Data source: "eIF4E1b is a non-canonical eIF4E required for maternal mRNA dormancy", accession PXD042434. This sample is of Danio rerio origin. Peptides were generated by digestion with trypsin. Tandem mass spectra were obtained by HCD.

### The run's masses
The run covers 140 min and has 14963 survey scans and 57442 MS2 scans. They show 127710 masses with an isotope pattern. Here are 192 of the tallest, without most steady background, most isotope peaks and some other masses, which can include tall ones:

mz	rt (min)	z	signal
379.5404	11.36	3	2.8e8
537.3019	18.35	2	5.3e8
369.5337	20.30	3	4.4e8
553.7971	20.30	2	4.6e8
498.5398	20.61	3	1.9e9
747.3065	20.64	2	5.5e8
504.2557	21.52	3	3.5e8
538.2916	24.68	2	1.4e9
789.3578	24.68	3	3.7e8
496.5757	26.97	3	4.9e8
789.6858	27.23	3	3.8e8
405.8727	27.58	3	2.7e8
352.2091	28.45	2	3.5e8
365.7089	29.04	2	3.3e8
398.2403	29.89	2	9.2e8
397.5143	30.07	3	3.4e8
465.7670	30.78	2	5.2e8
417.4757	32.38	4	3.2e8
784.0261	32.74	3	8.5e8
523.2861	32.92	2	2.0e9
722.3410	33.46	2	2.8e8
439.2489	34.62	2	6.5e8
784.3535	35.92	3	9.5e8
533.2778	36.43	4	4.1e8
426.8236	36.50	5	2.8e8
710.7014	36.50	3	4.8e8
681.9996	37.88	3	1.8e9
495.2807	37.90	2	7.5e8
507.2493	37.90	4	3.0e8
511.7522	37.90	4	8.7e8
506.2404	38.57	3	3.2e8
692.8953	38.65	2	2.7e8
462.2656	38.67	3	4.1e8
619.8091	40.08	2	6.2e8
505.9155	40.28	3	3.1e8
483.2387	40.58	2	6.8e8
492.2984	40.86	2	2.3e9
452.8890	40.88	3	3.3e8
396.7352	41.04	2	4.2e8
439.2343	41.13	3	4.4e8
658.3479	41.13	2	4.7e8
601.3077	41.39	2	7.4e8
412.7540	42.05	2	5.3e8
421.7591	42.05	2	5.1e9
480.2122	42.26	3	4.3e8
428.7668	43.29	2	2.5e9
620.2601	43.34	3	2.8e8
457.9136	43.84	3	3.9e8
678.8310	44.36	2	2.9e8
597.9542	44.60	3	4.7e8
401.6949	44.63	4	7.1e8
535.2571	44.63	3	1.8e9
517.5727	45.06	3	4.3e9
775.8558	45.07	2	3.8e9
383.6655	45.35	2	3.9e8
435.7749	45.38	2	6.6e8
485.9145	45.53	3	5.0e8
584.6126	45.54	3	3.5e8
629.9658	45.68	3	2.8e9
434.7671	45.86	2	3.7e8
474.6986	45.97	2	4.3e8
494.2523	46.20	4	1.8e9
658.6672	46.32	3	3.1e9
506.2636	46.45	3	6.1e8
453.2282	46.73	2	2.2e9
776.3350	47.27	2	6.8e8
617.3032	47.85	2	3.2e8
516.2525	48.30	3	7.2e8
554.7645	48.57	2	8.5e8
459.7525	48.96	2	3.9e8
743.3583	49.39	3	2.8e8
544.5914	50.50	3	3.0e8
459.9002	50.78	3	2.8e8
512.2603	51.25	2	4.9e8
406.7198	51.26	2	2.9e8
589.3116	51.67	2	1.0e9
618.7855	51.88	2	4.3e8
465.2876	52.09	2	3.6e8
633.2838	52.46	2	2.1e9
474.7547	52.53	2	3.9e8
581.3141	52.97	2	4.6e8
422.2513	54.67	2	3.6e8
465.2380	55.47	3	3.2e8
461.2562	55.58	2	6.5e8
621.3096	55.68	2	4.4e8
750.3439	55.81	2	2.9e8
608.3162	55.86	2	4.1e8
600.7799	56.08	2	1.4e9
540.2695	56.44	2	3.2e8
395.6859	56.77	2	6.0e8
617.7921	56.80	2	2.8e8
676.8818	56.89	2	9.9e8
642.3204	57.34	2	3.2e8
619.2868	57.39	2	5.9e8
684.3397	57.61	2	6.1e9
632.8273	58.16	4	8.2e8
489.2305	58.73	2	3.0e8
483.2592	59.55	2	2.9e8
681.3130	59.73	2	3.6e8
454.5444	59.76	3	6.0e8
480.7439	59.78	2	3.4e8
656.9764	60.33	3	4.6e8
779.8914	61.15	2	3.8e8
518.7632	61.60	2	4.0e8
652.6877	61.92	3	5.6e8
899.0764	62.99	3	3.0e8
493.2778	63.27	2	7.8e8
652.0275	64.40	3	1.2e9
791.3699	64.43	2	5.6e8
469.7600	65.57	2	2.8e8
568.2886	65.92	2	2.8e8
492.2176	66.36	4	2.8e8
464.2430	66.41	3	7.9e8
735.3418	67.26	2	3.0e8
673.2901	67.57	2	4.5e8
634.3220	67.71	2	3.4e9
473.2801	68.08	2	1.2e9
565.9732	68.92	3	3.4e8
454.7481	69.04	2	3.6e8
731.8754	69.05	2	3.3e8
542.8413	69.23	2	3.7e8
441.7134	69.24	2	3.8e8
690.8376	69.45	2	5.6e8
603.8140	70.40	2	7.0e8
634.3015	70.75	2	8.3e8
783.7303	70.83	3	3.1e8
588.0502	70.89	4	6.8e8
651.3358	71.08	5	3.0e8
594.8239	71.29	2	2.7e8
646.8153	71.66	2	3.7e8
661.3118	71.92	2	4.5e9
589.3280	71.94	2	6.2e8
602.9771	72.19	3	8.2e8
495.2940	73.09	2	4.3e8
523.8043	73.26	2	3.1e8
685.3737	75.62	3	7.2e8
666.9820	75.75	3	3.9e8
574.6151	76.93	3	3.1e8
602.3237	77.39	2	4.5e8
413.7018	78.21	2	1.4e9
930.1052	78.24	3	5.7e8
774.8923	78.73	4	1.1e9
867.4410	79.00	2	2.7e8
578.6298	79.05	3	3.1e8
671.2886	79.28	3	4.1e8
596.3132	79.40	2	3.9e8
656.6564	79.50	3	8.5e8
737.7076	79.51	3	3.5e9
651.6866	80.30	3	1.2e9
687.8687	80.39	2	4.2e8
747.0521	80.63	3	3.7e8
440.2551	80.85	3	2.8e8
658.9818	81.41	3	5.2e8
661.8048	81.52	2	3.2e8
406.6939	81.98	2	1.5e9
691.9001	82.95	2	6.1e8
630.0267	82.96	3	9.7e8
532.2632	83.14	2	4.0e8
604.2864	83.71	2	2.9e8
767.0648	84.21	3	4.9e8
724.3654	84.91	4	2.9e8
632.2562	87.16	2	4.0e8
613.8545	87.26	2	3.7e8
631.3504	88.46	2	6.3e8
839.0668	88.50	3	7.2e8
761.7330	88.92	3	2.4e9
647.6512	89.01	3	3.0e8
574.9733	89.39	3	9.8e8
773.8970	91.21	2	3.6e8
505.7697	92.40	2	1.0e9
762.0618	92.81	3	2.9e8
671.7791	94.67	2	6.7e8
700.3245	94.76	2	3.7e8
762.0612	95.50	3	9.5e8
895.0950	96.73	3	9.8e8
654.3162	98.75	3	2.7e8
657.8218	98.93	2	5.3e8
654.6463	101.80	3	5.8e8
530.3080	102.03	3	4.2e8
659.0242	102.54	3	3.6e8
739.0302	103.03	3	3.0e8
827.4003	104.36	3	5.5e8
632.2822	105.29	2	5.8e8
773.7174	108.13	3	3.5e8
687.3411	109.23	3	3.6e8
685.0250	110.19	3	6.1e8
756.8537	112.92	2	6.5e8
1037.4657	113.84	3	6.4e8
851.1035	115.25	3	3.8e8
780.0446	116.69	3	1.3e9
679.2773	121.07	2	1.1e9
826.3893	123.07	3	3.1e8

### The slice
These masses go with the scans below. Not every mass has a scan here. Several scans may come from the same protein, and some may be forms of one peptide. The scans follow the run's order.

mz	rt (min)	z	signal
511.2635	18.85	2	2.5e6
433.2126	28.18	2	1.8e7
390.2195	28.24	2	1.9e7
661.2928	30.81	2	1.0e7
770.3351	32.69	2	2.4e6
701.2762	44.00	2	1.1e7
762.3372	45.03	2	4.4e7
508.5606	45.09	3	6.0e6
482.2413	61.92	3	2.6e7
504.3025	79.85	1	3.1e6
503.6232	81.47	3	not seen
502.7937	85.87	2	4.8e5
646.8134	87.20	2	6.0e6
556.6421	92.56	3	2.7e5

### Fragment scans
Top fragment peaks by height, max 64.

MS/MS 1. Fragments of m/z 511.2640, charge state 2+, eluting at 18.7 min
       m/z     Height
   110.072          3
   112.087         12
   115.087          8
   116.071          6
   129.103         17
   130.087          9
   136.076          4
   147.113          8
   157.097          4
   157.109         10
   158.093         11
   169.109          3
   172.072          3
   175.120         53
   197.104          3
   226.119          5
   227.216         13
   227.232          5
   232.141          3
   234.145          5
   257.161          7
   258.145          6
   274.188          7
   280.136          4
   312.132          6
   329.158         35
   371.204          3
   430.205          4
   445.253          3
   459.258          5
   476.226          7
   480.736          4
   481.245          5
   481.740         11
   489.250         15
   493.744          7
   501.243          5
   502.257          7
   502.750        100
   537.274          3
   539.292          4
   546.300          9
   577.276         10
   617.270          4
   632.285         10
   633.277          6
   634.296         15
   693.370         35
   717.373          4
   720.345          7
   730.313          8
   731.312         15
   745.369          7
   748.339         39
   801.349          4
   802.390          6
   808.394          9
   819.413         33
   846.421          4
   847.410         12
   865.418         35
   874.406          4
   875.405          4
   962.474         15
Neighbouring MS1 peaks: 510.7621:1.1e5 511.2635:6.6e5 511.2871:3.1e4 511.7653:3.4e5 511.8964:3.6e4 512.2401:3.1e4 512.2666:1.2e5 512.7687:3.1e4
Match: RGDFTGNVR - firm
Fragment assignments:
* 502.750 = precursor-NH3²⁺
* 175.120 = y1
* 748.339 = b7
* 865.418 = y8
* 329.158 = b3
* 693.370 = y6
* 819.413 = a8
* 731.312 = b7-NH3
* 634.296 = b6
* 112.087 = imm R-NH3
* 847.410 = b8
* 158.093 = y1-NH3
* 577.276 = b5
* 157.109 = y1-H2O
* 546.300 = y5
* 808.394 = y7
* 274.188 = y2
* 720.345 = a7
* 476.226 = b4
* 257.161 = y2-NH3
* 502.257 = precursor-H2O²⁺
* 312.132 = b3-NH3
* 617.270 = b6-NH3
* 280.136 = b5-H2O²⁺
* 445.253 = y4
* 172.072 = internal-GN
* 197.104 = b2-NH3
* 371.204 = y3-NH3

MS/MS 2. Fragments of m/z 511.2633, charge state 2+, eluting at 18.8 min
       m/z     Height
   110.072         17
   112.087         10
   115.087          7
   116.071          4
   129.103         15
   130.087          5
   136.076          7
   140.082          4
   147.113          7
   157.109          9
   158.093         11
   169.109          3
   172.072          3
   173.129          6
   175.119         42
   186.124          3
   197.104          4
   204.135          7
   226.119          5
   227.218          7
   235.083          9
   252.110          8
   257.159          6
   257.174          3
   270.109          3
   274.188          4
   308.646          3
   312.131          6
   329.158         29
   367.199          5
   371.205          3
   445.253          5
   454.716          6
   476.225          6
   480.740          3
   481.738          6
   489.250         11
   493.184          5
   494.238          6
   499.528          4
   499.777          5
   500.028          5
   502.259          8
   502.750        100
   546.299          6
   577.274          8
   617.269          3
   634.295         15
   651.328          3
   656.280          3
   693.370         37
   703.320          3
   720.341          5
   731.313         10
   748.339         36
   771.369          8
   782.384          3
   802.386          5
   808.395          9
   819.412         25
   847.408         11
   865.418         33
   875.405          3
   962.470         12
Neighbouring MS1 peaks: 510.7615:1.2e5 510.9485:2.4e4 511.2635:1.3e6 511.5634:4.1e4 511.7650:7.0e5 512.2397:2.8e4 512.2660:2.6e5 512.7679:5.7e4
Same precursor as scan 1 and at about the same time. The peaks in common include scan 1's b8, y1, y2, y4, y5, y6, y7 and y8.
Match: RGDFTGNVR - firm
Fragment assignments:
* 502.750 = precursor-NH3²⁺
* 175.119 = y1
* 693.370 = y6
* 748.339 = b7
* 865.418 = y8
* 329.158 = b3
* 819.412 = a8
* 634.295 = b6
* 847.408 = b8
* 158.093 = y1-NH3
* 112.087 = imm R-NH3
* 731.313 = b7-NH3
* 157.109 = y1-H2O
* 808.395 = y7
* 502.259 = precursor-H2O²⁺
* 577.274 = b5
* 546.299 = y5
* 312.131 = b3-NH3
* 476.225 = b4
* 257.159 = y2-NH3
* 720.341 = a7
* 445.253 = y4
* 197.104 = b2-NH3
* 274.188 = y2
* 617.269 = b6-NH3
* 371.205 = y3-NH3
* 308.646 = b6-H2O²⁺
* 172.072 = internal-GN

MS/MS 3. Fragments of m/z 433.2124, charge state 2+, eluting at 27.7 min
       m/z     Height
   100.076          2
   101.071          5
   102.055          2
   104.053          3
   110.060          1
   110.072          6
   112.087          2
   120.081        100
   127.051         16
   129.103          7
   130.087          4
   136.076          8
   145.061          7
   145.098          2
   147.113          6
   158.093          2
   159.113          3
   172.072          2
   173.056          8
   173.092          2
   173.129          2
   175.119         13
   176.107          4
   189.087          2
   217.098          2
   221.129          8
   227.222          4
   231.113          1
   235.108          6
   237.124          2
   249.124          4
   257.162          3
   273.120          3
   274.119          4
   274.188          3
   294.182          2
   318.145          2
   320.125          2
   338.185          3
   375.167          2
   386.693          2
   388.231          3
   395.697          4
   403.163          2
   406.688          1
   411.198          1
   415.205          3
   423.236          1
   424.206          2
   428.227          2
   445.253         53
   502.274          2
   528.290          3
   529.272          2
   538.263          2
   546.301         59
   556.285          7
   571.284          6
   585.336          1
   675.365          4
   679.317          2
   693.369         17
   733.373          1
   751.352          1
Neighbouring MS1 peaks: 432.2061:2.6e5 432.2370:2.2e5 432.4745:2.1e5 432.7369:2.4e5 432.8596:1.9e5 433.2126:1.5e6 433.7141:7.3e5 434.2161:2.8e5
Relative to scan 2, the neutral mass is about 156.10 Da lighter. Shared peaks include scan 2's y1, y2, y4, y5 and y6. Shifted by that mass: scan 2's b3 to 173.056 (b2 here), b4 to 320.125 (b3 here).
Match: GDFTGNVR - firm
Fragment assignments:
* 120.081 = imm F
* 546.301 = y5
* 445.253 = y4
* 693.369 = y6
* 175.119 = y1
* 173.056 = b2
* 221.129 = internal-FT-CO
* 145.061 = a2
* 249.124 = internal-FT
* 395.697 = y7-H2O²⁺
* 675.365 = y6-H2O
* 388.231 = y3
* 273.120 = internal-TGN
* 338.185 = y6-H2O²⁺
* 528.290 = y5-H2O
* 274.188 = y2
* 257.162 = y2-NH3
* 158.093 = y1-NH3
* 320.125 = b3
* 529.272 = y5-NH3
* 172.072 = internal-GN
* 424.206 = precursor-H2O²⁺
* 428.227 = y4-NH3
* 403.163 = b4-H2O
* 112.087 = imm R-NH3
* 231.113 = internal-FT-H2O

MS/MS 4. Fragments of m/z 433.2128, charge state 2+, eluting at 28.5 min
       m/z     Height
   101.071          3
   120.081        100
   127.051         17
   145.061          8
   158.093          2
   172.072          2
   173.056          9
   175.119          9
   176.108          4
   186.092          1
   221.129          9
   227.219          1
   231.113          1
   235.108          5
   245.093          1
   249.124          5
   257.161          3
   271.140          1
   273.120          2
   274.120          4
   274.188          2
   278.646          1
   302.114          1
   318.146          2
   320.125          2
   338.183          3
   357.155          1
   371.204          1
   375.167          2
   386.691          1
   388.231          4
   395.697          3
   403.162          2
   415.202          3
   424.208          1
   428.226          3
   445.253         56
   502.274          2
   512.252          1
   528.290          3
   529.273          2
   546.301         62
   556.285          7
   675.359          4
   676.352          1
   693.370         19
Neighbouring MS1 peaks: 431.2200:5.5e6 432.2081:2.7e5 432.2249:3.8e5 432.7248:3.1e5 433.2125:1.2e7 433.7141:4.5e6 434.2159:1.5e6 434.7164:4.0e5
The same precursor as scan 3. The peaks in common include scan 3's b2, b3, y1, y2, y3, y4, y5 and y6.
Match: GDFTGNVR - firm
Fragment assignments:
* 120.081 = imm F
* 546.301 = y5
* 445.253 = y4
* 693.370 = y6
* 175.119 = y1
* 221.129 = internal-FT-CO
* 173.056 = b2
* 145.061 = a2
* 249.124 = internal-FT
* 675.359 = y6-H2O
* 388.231 = y3
* 338.183 = y6-H2O²⁺
* 528.290 = y5-H2O
* 395.697 = y7-H2O²⁺
* 257.161 = y2-NH3
* 428.226 = y4-NH3
* 274.188 = y2
* 320.125 = b3
* 529.273 = y5-NH3
* 403.162 = b4-H2O
* 273.120 = internal-TGN
* 158.093 = y1-NH3
* 172.072 = internal-GN
* 371.204 = y3-NH3
* 302.114 = b3-H2O
* 424.208 = precursor-H2O²⁺
* 231.113 = internal-FT-H2O
* 271.140 = internal-GNV

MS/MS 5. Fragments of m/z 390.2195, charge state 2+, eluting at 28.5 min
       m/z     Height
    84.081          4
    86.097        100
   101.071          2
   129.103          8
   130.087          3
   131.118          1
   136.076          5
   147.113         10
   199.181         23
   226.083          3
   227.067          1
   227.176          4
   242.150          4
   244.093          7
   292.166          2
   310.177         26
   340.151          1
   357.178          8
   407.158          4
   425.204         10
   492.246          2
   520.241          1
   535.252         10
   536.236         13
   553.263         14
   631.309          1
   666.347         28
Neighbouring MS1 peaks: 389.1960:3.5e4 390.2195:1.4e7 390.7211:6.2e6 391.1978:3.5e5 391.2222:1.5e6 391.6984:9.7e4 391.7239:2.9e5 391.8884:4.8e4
Match: ILAGDYK - firm
Fragment assignments:
* 86.097 = imm L/I
* 666.347 = y6
* 310.177 = y2
* 199.181 = a2
* 553.263 = y5
* 536.236 = y5-NH3
* 535.252 = y5-H2O
* 147.113 = y1
* 425.204 = y3
* 357.178 = internal-LAGD
* 129.103 = y1-H2O
* 244.093 = internal-AGD
* 136.076 = imm Y
* 242.150 = internal-LAG
* 227.176 = b2
* 84.081 = imm K-NH3
* 407.158 = internal-AGDY
* 130.087 = y1-NH3
* 292.166 = y2-H2O

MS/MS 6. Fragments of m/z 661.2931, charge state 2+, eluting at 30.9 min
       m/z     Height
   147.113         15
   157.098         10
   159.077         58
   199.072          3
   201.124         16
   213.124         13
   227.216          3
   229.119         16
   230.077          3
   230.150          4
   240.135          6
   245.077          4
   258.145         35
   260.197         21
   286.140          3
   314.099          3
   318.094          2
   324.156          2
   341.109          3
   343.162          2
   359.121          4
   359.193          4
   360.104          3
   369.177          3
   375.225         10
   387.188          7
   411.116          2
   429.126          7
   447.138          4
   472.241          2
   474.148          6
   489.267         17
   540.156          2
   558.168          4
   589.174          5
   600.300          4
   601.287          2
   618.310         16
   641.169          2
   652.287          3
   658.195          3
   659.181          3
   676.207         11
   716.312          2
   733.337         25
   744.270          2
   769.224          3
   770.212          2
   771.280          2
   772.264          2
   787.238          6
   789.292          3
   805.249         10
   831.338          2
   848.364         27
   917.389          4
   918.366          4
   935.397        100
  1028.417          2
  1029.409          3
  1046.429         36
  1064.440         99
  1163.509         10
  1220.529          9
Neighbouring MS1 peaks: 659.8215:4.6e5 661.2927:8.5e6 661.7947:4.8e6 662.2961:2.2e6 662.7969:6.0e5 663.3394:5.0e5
Match: TGVESDDENDLK - firm
Fragment assignments:
* 935.397 = y8
* 1064.440 = y9
* 159.077 = b2
* 1046.429 = y9-H2O
* 258.145 = b3
* 848.364 = y7
* 733.337 = y6
* 260.197 = y2
* 489.267 = y4
* 229.119 = internal-VE
* 618.310 = y5
* 201.124 = internal-VE-CO
* 147.113 = y1
* 157.098 = internal-GV
* 1163.509 = y10
* 375.225 = y3
* 1220.529 = y11
* 387.188 = b4
* 474.148 = internal-DDEN
* 240.135 = b3-H2O
* 917.389 = y8-H2O
* 359.193 = a4
* 230.150 = a3
* 600.300 = y5-H2O
* 918.366 = y8-NH3
* 245.077 = internal-DE
* 359.121 = internal-DEN
* 447.138 = internal-ESDD
* 230.077 = internal-ND
* 369.177 = b4-H2O
* 341.109 = internal-DEN-H2O
* 360.104 = internal-DDE
* 652.287 = precursor-H2O²⁺
* 286.140 = internal-GVE
* 472.241 = y4-NH3
* 601.287 = y5-NH3
* 318.094 = internal-SDD
* 716.312 = y6-NH3
* 343.162 = internal-NDL
* 831.338 = y7-NH3

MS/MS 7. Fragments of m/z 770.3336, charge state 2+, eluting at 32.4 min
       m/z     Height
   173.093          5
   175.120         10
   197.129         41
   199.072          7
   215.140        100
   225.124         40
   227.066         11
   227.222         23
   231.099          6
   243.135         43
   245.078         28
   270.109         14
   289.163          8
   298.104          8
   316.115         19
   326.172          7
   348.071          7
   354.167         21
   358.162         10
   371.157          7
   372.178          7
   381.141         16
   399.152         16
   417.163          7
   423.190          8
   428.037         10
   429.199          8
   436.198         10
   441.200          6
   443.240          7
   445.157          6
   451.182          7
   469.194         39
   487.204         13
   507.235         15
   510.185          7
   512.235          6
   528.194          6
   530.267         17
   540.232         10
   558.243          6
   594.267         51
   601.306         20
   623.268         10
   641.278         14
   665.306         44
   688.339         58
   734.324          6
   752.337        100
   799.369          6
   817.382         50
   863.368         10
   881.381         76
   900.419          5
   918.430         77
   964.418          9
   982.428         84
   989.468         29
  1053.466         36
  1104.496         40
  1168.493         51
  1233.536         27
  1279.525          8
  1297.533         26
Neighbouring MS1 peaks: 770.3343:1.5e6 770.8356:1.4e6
Match: ELEDATESASAM(ox)NR - firm
Fragment assignments:
* 752.337 = y7
* 215.140 = a2
* 982.428 = y9
* 918.430 = y9-CH4SO
* 881.381 = y8
* 688.339 = y7-CH4SO
* 1168.493 = y11
* 594.267 = y5
* 817.382 = y8-CH4SO
* 665.306 = y6
* 243.135 = b2
* 1104.496 = y11-CH4SO
* 225.124 = b2-H2O
* 469.194 = b4-H2O
* 1053.466 = y10
* 989.468 = y10-CH4SO
* 245.078 = internal-ED
* 1233.536 = y12-CH4SO
* 1297.533 = y12
* 354.167 = b3-H2O
* 601.306 = y6-CH4SO
* 316.115 = internal-EDA
* 530.267 = y5-CH4SO
* 507.235 = y4
* 641.278 = b6-H2O
* 487.204 = b4
* 227.066 = internal-ED-H2O
* 863.368 = y8-H2O
* 175.120 = y1
* 540.232 = b5-H2O
* 358.162 = internal-LED
* 436.198 = y3
* 964.418 = y9-H2O
* 429.199 = internal-LEDA
* 289.163 = y2
* 298.104 = internal-EDA-H2O
* 1279.525 = y12-H2O
* 443.240 = y4-CH4SO
* 417.163 = internal-EDAT
* 372.178 = b3
* 558.243 = b5
* 231.099 = internal-TE
* 734.324 = y7-H2O
* 173.093 = internal-AT

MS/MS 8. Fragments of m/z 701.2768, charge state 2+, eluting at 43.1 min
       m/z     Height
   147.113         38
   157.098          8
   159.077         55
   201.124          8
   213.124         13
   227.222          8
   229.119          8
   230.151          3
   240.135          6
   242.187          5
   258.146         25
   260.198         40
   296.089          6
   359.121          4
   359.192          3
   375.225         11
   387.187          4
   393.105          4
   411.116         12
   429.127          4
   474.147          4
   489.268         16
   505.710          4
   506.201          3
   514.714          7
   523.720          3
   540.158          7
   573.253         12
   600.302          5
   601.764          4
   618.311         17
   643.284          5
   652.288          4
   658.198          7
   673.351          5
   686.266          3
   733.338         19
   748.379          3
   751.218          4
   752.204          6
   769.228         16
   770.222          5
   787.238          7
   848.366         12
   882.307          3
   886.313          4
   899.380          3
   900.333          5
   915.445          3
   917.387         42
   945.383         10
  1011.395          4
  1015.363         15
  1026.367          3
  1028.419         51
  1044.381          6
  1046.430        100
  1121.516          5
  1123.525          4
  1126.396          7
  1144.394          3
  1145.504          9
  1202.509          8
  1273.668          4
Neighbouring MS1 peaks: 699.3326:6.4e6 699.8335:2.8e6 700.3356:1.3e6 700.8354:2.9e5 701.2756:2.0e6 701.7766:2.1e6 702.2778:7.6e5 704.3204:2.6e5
Against scan 6, the neutral mass is about 79.97 Da heavier. Recurring here: scan 6's b4, y1, y2, y3, y4, y5, y6 and y7. Moved by the same mass: that scan's y8 to 1015.363.
Match: TGVES(ph)DDENDLK - firm
Fragment assignments:
* 1046.430 = y9-H3PO4
* 159.077 = b2
* 917.387 = y8-H3PO4
* 260.198 = y2
* 147.113 = y1
* 258.146 = b3
* 733.338 = y6
* 618.311 = y5
* 489.268 = y4
* 1015.363 = y8
* 573.253 = y10-H3PO4²⁺
* 848.366 = y7
* 375.225 = y3
* 1145.504 = y10-H3PO4
* 157.098 = internal-GV
* 1202.509 = y11-H3PO4
* 229.119 = internal-VE
* 201.124 = internal-VE-CO
* 1126.396 = y9-H2O
* 240.135 = b3-H2O
* 1044.381 = b10-H3PO4
* 600.302 = y5-H2O
* 242.187 = y2-H2O
* 387.187 = b4
* 601.764 = y11-H3PO4²⁺
* 359.121 = internal-DEN
* 652.288 = precursor-H3PO4²⁺
* 474.147 = internal-DDEN
* 523.720 = y9-H3PO4²⁺
* 686.266 = b7-H3PO4
* 230.151 = a3
* 359.192 = a4

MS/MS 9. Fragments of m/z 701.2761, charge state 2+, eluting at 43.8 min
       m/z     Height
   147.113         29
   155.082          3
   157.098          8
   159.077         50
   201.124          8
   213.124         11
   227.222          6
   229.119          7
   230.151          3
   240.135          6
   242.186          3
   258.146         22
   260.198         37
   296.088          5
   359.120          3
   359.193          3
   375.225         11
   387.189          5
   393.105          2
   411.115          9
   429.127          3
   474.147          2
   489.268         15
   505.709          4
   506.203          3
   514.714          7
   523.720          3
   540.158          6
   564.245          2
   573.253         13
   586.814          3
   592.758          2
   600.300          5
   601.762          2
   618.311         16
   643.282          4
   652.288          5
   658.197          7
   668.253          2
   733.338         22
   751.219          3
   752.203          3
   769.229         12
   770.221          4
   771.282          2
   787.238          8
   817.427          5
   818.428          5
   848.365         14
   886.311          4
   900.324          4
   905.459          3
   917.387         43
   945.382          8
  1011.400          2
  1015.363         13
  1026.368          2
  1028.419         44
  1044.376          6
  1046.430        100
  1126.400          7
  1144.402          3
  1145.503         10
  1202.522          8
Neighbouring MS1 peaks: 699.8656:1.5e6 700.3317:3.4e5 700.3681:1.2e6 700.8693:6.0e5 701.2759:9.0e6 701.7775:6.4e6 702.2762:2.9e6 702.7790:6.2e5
The same precursor as scan 8. Recurring here: that scan's y1, y2, y3, y4, y5, y6, y7 and y8.
Match: TGVES(ph)DDENDLK - firm
Fragment assignments:
* 1046.430 = y9-H3PO4
* 159.077 = b2
* 917.387 = y8-H3PO4
* 260.198 = y2
* 147.113 = y1
* 258.146 = b3
* 733.338 = y6
* 618.311 = y5
* 489.268 = y4
* 848.365 = y7
* 1015.363 = y8
* 573.253 = y10-H3PO4²⁺
* 375.225 = y3
* 1145.503 = y10-H3PO4
* 1202.522 = y11-H3PO4
* 201.124 = internal-VE-CO
* 157.098 = internal-GV
* 229.119 = internal-VE
* 1126.400 = y9-H2O
* 1044.376 = b10-H3PO4
* 240.135 = b3-H2O
* 600.300 = y5-H2O
* 387.189 = b4
* 652.288 = precursor-H3PO4²⁺
* 242.186 = y2-H2O
* 1144.402 = y9
* 523.720 = y9-H3PO4²⁺
* 359.120 = internal-DEN
* 230.151 = a3
* 359.193 = a4
* 474.147 = internal-DDEN
* 601.762 = y11-H3PO4²⁺

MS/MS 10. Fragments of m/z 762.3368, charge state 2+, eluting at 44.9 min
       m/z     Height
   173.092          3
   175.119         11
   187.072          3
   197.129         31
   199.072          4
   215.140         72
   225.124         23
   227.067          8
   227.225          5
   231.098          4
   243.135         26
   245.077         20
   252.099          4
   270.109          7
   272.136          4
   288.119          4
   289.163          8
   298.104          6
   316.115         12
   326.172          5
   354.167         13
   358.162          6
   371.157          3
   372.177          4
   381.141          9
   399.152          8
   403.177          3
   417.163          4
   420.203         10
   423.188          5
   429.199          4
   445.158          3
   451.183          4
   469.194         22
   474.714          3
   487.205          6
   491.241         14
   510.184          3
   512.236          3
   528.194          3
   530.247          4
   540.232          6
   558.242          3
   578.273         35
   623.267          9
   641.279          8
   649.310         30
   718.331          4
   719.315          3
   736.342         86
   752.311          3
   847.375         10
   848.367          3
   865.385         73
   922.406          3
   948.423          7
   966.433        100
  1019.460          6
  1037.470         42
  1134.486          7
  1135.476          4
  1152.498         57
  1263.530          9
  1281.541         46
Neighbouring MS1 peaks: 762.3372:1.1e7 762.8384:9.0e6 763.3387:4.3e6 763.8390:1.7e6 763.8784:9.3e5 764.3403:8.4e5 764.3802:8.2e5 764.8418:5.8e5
Against scan 7, this peptide measures about 15.99 Da lighter. Recurring here: scan 7's b2, b3, b4, b5, y1 and y2. Shifted by that mass: scan 7's y3 to 420.203, y4 to 491.241, y5 to 578.273, y6 to 649.310, y7 to 736.342.
Match: ELEDATESASAMNR - firm
Fragment assignments:
* 966.433 = y9
* 736.342 = y7
* 865.385 = y8
* 215.140 = a2
* 1152.498 = y11
* 1281.541 = y12
* 1037.470 = y10
* 578.273 = y5
* 649.310 = y6
* 243.135 = b2
* 225.124 = b2-H2O
* 469.194 = b4-H2O
* 245.077 = internal-ED
* 491.241 = y4
* 354.167 = b3-H2O
* 316.115 = internal-EDA
* 175.119 = y1
* 420.203 = y3
* 847.375 = y8-H2O
* 1263.530 = y12-H2O
* 289.163 = y2
* 641.279 = y12²⁺
* 227.067 = internal-ED-H2O
* 948.423 = y9-H2O
* 1134.486 = y11-H2O
* 270.109 = internal-DAT-H2O
* 358.162 = internal-LED
* 487.205 = b4
* 540.232 = b5-H2O
* 1019.460 = y10-H2O
* 298.104 = internal-EDA-H2O
* 1135.476 = y11-NH3
* 231.098 = internal-TE
* 288.119 = internal-DAT
* 272.136 = y2-NH3
* 417.163 = internal-EDAT
* 372.177 = b3
* 530.247 = a5
* 429.199 = internal-LEDA
* 718.331 = y7-H2O
* 173.092 = internal-AT
* 848.367 = y8-NH3
* 558.242 = b5
* 719.315 = y7-NH3
* 403.177 = y3-NH3
* 187.072 = internal-DA
* 474.714 = y9-H2O²⁺

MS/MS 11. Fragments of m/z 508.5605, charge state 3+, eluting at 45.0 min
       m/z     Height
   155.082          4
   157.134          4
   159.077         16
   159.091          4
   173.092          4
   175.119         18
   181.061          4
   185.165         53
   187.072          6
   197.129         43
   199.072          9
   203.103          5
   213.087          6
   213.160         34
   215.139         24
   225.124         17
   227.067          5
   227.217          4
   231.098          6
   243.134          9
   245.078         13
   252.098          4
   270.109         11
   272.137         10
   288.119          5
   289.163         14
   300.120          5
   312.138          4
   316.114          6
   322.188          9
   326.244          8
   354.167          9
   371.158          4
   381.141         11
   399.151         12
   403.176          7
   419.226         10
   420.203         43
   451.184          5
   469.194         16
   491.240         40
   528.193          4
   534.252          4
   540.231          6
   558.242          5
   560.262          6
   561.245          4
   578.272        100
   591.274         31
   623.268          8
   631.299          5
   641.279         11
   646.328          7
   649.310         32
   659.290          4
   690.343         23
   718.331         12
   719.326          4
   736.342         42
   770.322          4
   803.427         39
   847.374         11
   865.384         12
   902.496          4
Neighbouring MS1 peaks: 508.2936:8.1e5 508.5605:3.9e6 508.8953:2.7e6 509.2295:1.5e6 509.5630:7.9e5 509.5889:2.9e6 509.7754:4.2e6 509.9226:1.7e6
The same neutral mass as scan 10, in a different charge state and at about the same time. Recurring here: scan 10's y2, y3, y4, y5, y6, y7, y8 and y12²⁺.
Match: ELEDATESASAMNR - firm
Fragment assignments:
* 578.272 = y5
* 420.203 = y3
* 736.342 = y7
* 491.240 = y4
* 649.310 = y6
* 215.139 = a2
* 175.119 = y1
* 225.124 = b2-H2O
* 159.077 = internal-SA
* 469.194 = b4-H2O
* 289.163 = y2
* 245.078 = internal-ED
* 718.331 = y7-H2O
* 865.384 = y8
* 847.374 = y8-H2O
* 641.279 = y12²⁺
* 270.109 = internal-DAT-H2O
* 272.137 = y2-NH3
* 354.167 = b3-H2O
* 243.134 = b2
* 403.176 = y3-NH3
* 231.098 = internal-TE
* 540.231 = b5-H2O
* 316.114 = internal-EDA
* 213.087 = internal-TE-H2O
* 560.262 = y5-H2O
* 187.072 = internal-DA
* 203.103 = internal-TE-CO
* 558.242 = b5
* 631.299 = y6-H2O
* 288.119 = internal-DAT
* 227.067 = internal-ED-H2O
* 155.082 = internal-AT-H2O
* 561.245 = y5-NH3
* 659.290 = b6
* 173.092 = internal-AT
* 770.322 = b7-H2O

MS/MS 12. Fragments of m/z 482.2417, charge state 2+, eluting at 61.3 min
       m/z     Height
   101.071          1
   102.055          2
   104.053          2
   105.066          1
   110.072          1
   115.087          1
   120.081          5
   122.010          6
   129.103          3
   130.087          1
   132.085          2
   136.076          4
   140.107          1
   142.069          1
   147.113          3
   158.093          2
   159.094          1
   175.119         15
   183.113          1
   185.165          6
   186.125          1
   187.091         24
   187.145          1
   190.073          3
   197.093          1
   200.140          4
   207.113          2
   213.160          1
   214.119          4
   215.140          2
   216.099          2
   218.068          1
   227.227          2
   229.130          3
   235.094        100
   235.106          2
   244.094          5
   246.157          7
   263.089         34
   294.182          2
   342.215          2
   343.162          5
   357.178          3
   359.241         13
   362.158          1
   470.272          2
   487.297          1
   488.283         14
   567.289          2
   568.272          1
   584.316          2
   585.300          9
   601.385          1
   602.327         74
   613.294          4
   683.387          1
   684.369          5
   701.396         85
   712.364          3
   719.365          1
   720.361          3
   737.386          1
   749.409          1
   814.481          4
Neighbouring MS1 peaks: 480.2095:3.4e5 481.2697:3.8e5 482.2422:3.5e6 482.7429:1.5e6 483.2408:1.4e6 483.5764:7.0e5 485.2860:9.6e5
Match: C[+45.9877]LVNELAR - good
Fragment assignments:
* 235.094 = a2
* 701.396 = y6
* 602.327 = y5
* 263.089 = b2
* 175.119 = y1
* 488.283 = y4
* 359.241 = y3
* 585.300 = y5-NH3
* 246.157 = y2
* 185.165 = internal-LV-CO
* 122.010 = a1
* 244.094 = internal-NE
* 684.369 = y6-NH3
* 343.162 = internal-VNE
* 814.481 = y7
* 214.119 = internal-VN
* 357.178 = internal-NEL
* 229.130 = y2-NH3
* 342.215 = y3-NH3
* 158.093 = y1-NH3
* 216.099 = internal-NE-CO
* 470.272 = y4-H2O
* 102.055 = imm E
* 584.316 = y5-H2O
* 213.160 = internal-LV
* 362.158 = b3
* 683.387 = y6-H2O
* 186.125 = internal-VN-CO

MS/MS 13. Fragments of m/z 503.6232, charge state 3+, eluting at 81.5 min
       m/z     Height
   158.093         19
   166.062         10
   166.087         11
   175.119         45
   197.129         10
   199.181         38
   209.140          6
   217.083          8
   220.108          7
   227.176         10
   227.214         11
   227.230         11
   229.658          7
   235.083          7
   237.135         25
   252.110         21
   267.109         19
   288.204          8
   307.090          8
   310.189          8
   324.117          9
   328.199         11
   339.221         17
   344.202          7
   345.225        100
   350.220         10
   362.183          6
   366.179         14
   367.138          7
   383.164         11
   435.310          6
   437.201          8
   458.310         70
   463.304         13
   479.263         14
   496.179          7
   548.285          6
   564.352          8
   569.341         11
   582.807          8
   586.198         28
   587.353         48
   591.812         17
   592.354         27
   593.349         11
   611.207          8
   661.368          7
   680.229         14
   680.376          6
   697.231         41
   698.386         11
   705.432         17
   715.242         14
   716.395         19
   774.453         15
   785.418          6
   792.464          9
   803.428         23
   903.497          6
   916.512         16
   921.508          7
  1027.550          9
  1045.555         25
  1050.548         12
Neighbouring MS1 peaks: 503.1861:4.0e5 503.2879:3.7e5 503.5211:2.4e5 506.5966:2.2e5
Match: LLVHELSEEIGLR with an M+1 precursor - firm
Fragment assignments:
* 345.225 = y3
* 458.310 = y4
* 587.353 = y5
* 175.119 = y1
* 199.181 = a2
* 1045.555 = y9
* 237.135 = internal-VH
* 803.428 = y7
* 158.093 = y1-NH3
* 267.109 = internal-HE
* 716.395 = y6
* 591.812 = y10²⁺
* 705.432 = b6
* 916.512 = y8
* 774.453 = b7-H2O
* 366.179 = internal-VHE
* 479.263 = internal-LVHE
* 463.304 = b4
* 1050.548 = b9
* 698.386 = y6-H2O
* 328.199 = y3-NH3
* 569.341 = y5-H2O
* 350.220 = internal-LVH
* 227.176 = b2
* 1027.550 = y9-H2O
* 792.464 = b7
* 288.204 = y2
* 217.083 = internal-SE
* 582.807 = y10-H2O²⁺
* 921.508 = b8
* 229.658 = y4²⁺
* 435.310 = a4
* 209.140 = internal-VH-CO
* 903.497 = b8-H2O
* 785.418 = y7-H2O

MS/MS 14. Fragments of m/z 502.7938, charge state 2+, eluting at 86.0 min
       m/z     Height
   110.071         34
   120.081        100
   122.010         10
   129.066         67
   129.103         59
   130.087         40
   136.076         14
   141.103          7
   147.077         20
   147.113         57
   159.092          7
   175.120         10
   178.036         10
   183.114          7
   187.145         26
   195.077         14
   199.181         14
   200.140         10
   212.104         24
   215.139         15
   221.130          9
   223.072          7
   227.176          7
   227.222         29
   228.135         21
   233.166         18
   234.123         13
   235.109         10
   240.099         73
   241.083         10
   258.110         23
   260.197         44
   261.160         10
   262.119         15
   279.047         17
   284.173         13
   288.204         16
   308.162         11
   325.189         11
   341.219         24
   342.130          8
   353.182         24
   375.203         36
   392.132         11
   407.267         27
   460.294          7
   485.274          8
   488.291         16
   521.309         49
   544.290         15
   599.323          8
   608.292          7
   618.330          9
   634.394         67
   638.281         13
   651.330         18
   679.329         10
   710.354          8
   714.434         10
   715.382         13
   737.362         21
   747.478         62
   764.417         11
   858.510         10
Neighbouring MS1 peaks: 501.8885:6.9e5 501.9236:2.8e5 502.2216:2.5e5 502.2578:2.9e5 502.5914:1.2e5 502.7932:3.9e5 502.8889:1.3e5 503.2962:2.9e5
Match: EQLLNFLK - firm
Fragment assignments:
* 120.081 = imm F
* 240.099 = b2-H2O
* 634.394 = y5
* 747.478 = y6
* 129.103 = y1-H2O
* 147.113 = y1
* 521.309 = y4
* 260.197 = y2
* 130.087 = y1-NH3
* 375.203 = internal-LNF
* 407.267 = y3
* 341.219 = internal-LLN
* 353.182 = b3-H2O
* 258.110 = b2
* 228.135 = internal-LN
* 488.291 = internal-LLNF
* 262.119 = internal-NF
* 199.181 = internal-LL-CO
* 234.123 = internal-NF-CO
* 261.160 = y4²⁺
* 858.510 = y7-NH3
* 241.083 = b2-NH3
* 200.140 = internal-LN-CO
* 227.176 = internal-LL

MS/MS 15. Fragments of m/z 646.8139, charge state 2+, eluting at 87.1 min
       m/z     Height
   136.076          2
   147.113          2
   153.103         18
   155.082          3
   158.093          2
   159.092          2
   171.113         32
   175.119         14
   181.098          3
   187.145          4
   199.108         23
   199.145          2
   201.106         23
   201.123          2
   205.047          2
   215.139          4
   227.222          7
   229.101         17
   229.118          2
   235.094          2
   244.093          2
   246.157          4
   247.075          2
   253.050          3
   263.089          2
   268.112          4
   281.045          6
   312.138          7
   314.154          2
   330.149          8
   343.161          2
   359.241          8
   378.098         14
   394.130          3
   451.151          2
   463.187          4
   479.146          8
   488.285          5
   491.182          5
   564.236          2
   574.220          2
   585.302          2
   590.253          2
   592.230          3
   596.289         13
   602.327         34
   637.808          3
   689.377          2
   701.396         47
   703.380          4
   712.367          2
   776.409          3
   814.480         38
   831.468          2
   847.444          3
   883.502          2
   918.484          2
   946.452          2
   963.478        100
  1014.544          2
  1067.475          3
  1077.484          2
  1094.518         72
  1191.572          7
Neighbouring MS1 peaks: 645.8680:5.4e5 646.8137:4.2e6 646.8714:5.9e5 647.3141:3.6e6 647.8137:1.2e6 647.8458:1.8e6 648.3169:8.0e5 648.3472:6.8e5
Relative to scan 12, the neutral mass is about 329.14 Da heavier. Shared peaks include that scan's y1, y2, y3, y4, y5, y6 and y7. Moved by the same mass: scan 12's b2 to 592.230 (b5 here).
Match: TPMC[+45.9877]LVNELAR - good
Fragment assignments:
* 963.478 = y8
* 1094.518 = y9
* 701.396 = y6
* 814.480 = y7
* 602.327 = y5
* 171.113 = a2
* 201.106 = internal-PM-CO
* 199.108 = b2
* 229.101 = internal-PM
* 175.119 = y1
* 378.098 = internal-PMC[+45.9877]
* 596.289 = y10²⁺
* 479.146 = b4
* 330.149 = b3
* 359.241 = y3
* 1191.572 = y10
* 312.138 = b3-H2O
* 281.045 = internal-MC[+45.9877]
* 491.182 = internal-PMC[+45.9877]L
* 488.285 = y4
* 246.157 = y2
* 592.230 = b5
* 253.050 = internal-MC[+45.9877]-CO
* 181.098 = b2-H2O
* 394.130 = internal-MC[+45.9877]L
* 637.808 = precursor-H2O²⁺
* 564.236 = a5
* 590.253 = internal-PMC[+45.9877]LV
* 451.151 = a4
* 585.302 = y5-NH3
* 946.452 = y8-NH3
* 263.089 = internal-C[+45.9877]L
* 574.220 = b5-H2O
* 158.093 = y1-NH3
* 1077.484 = y9-NH3
* 343.161 = internal-VNE
* 244.093 = internal-NE
* 235.094 = internal-C[+45.9877]L-CO

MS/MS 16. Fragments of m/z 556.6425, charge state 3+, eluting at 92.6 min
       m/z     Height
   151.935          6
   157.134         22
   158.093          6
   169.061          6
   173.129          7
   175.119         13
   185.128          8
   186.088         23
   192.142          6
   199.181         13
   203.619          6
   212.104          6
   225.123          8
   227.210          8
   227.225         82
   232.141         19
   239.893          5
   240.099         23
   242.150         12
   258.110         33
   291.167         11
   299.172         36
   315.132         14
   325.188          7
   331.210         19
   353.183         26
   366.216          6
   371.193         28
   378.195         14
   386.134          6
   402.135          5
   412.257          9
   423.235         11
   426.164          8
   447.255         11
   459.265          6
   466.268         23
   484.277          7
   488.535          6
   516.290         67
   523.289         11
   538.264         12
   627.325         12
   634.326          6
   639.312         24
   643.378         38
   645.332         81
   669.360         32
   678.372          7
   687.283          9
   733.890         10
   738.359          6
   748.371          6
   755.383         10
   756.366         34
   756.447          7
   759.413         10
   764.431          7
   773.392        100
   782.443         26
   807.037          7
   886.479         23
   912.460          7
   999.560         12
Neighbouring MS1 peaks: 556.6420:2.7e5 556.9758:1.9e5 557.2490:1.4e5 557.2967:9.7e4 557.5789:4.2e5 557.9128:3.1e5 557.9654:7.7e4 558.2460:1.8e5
Match: EQLIGQLLQEGQVGR - firm
Fragment assignments:
* 773.392 = y7
* 645.332 = y6
* 516.290 = y5
* 299.172 = internal-IGQ
* 756.366 = y7-NH3
* 258.110 = b2
* 669.360 = b6
* 371.193 = b3
* 782.443 = b7
* 353.183 = b3-H2O
* 466.268 = b4-H2O
* 886.479 = y8
* 186.088 = internal-GQ
* 240.099 = b2-H2O
* 331.210 = y3
* 232.141 = y2
* 378.195 = y7-H2O²⁺
* 315.132 = internal-QEG
* 175.119 = y1
* 999.560 = y9
* 242.150 = internal-QL
* 627.325 = y6-H2O
* 523.289 = b5-H2O
* 755.383 = y7-H2O
* 412.257 = internal-QLIG
* 484.277 = b4
* 764.431 = b7-H2O
* 459.265 = y4
* 158.093 = y1-NH3

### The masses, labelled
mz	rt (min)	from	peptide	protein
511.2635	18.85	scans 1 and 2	RGDFTGNVR	myh9a
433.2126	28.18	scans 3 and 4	GDFTGNVR	myh9a
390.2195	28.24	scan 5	ILAGDYK	ighmbp2
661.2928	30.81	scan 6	TGVESDDENDLK	myh9a
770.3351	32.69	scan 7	ELEDATESASAM(ox)NR	myh9a
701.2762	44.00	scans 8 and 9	TGVES(ph)DDENDLK	myh9a
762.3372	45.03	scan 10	ELEDATESASAMNR	myh9a
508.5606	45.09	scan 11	ELEDATESASAMNR	myh9a
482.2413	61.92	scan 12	C[+45.9877]LVNELAR	stau2
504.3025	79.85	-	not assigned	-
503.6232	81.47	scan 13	LLVHELSEEIGLR with an M+1 precursor	ighmbp2
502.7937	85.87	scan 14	EQLLNFLK	ighmbp2
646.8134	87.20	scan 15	TPMC[+45.9877]LVNELAR	stau2
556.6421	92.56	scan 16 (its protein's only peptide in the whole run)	EQLIGQLLQEGQVGR	nkrf (rests on one peptide)

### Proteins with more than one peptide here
- Scans 1, 2, 3, 4, 6, 7, 8, 9, 10 and 11: 4 peptides of Myosin-9a isoform X1 (myh9a, A0A8M2BD16). These scans cover residues 1903-1916, 1927-1935 and 1941-1952 of its 1961 residues.
- Scans 5, 13 and 14: 3 peptides of DNA-binding protein SMUBP-2 (ighmbp2, M9MM98). These scans cover residues 394-400, 724-731 and 750-762 of its 997 residues.
- Scans 12 and 15: 2 peptides of Double-stranded RNA-binding protein Staufen homolog 2 (stau2, Q7ZW47). These scans cover residues 8-18 of its 606 residues.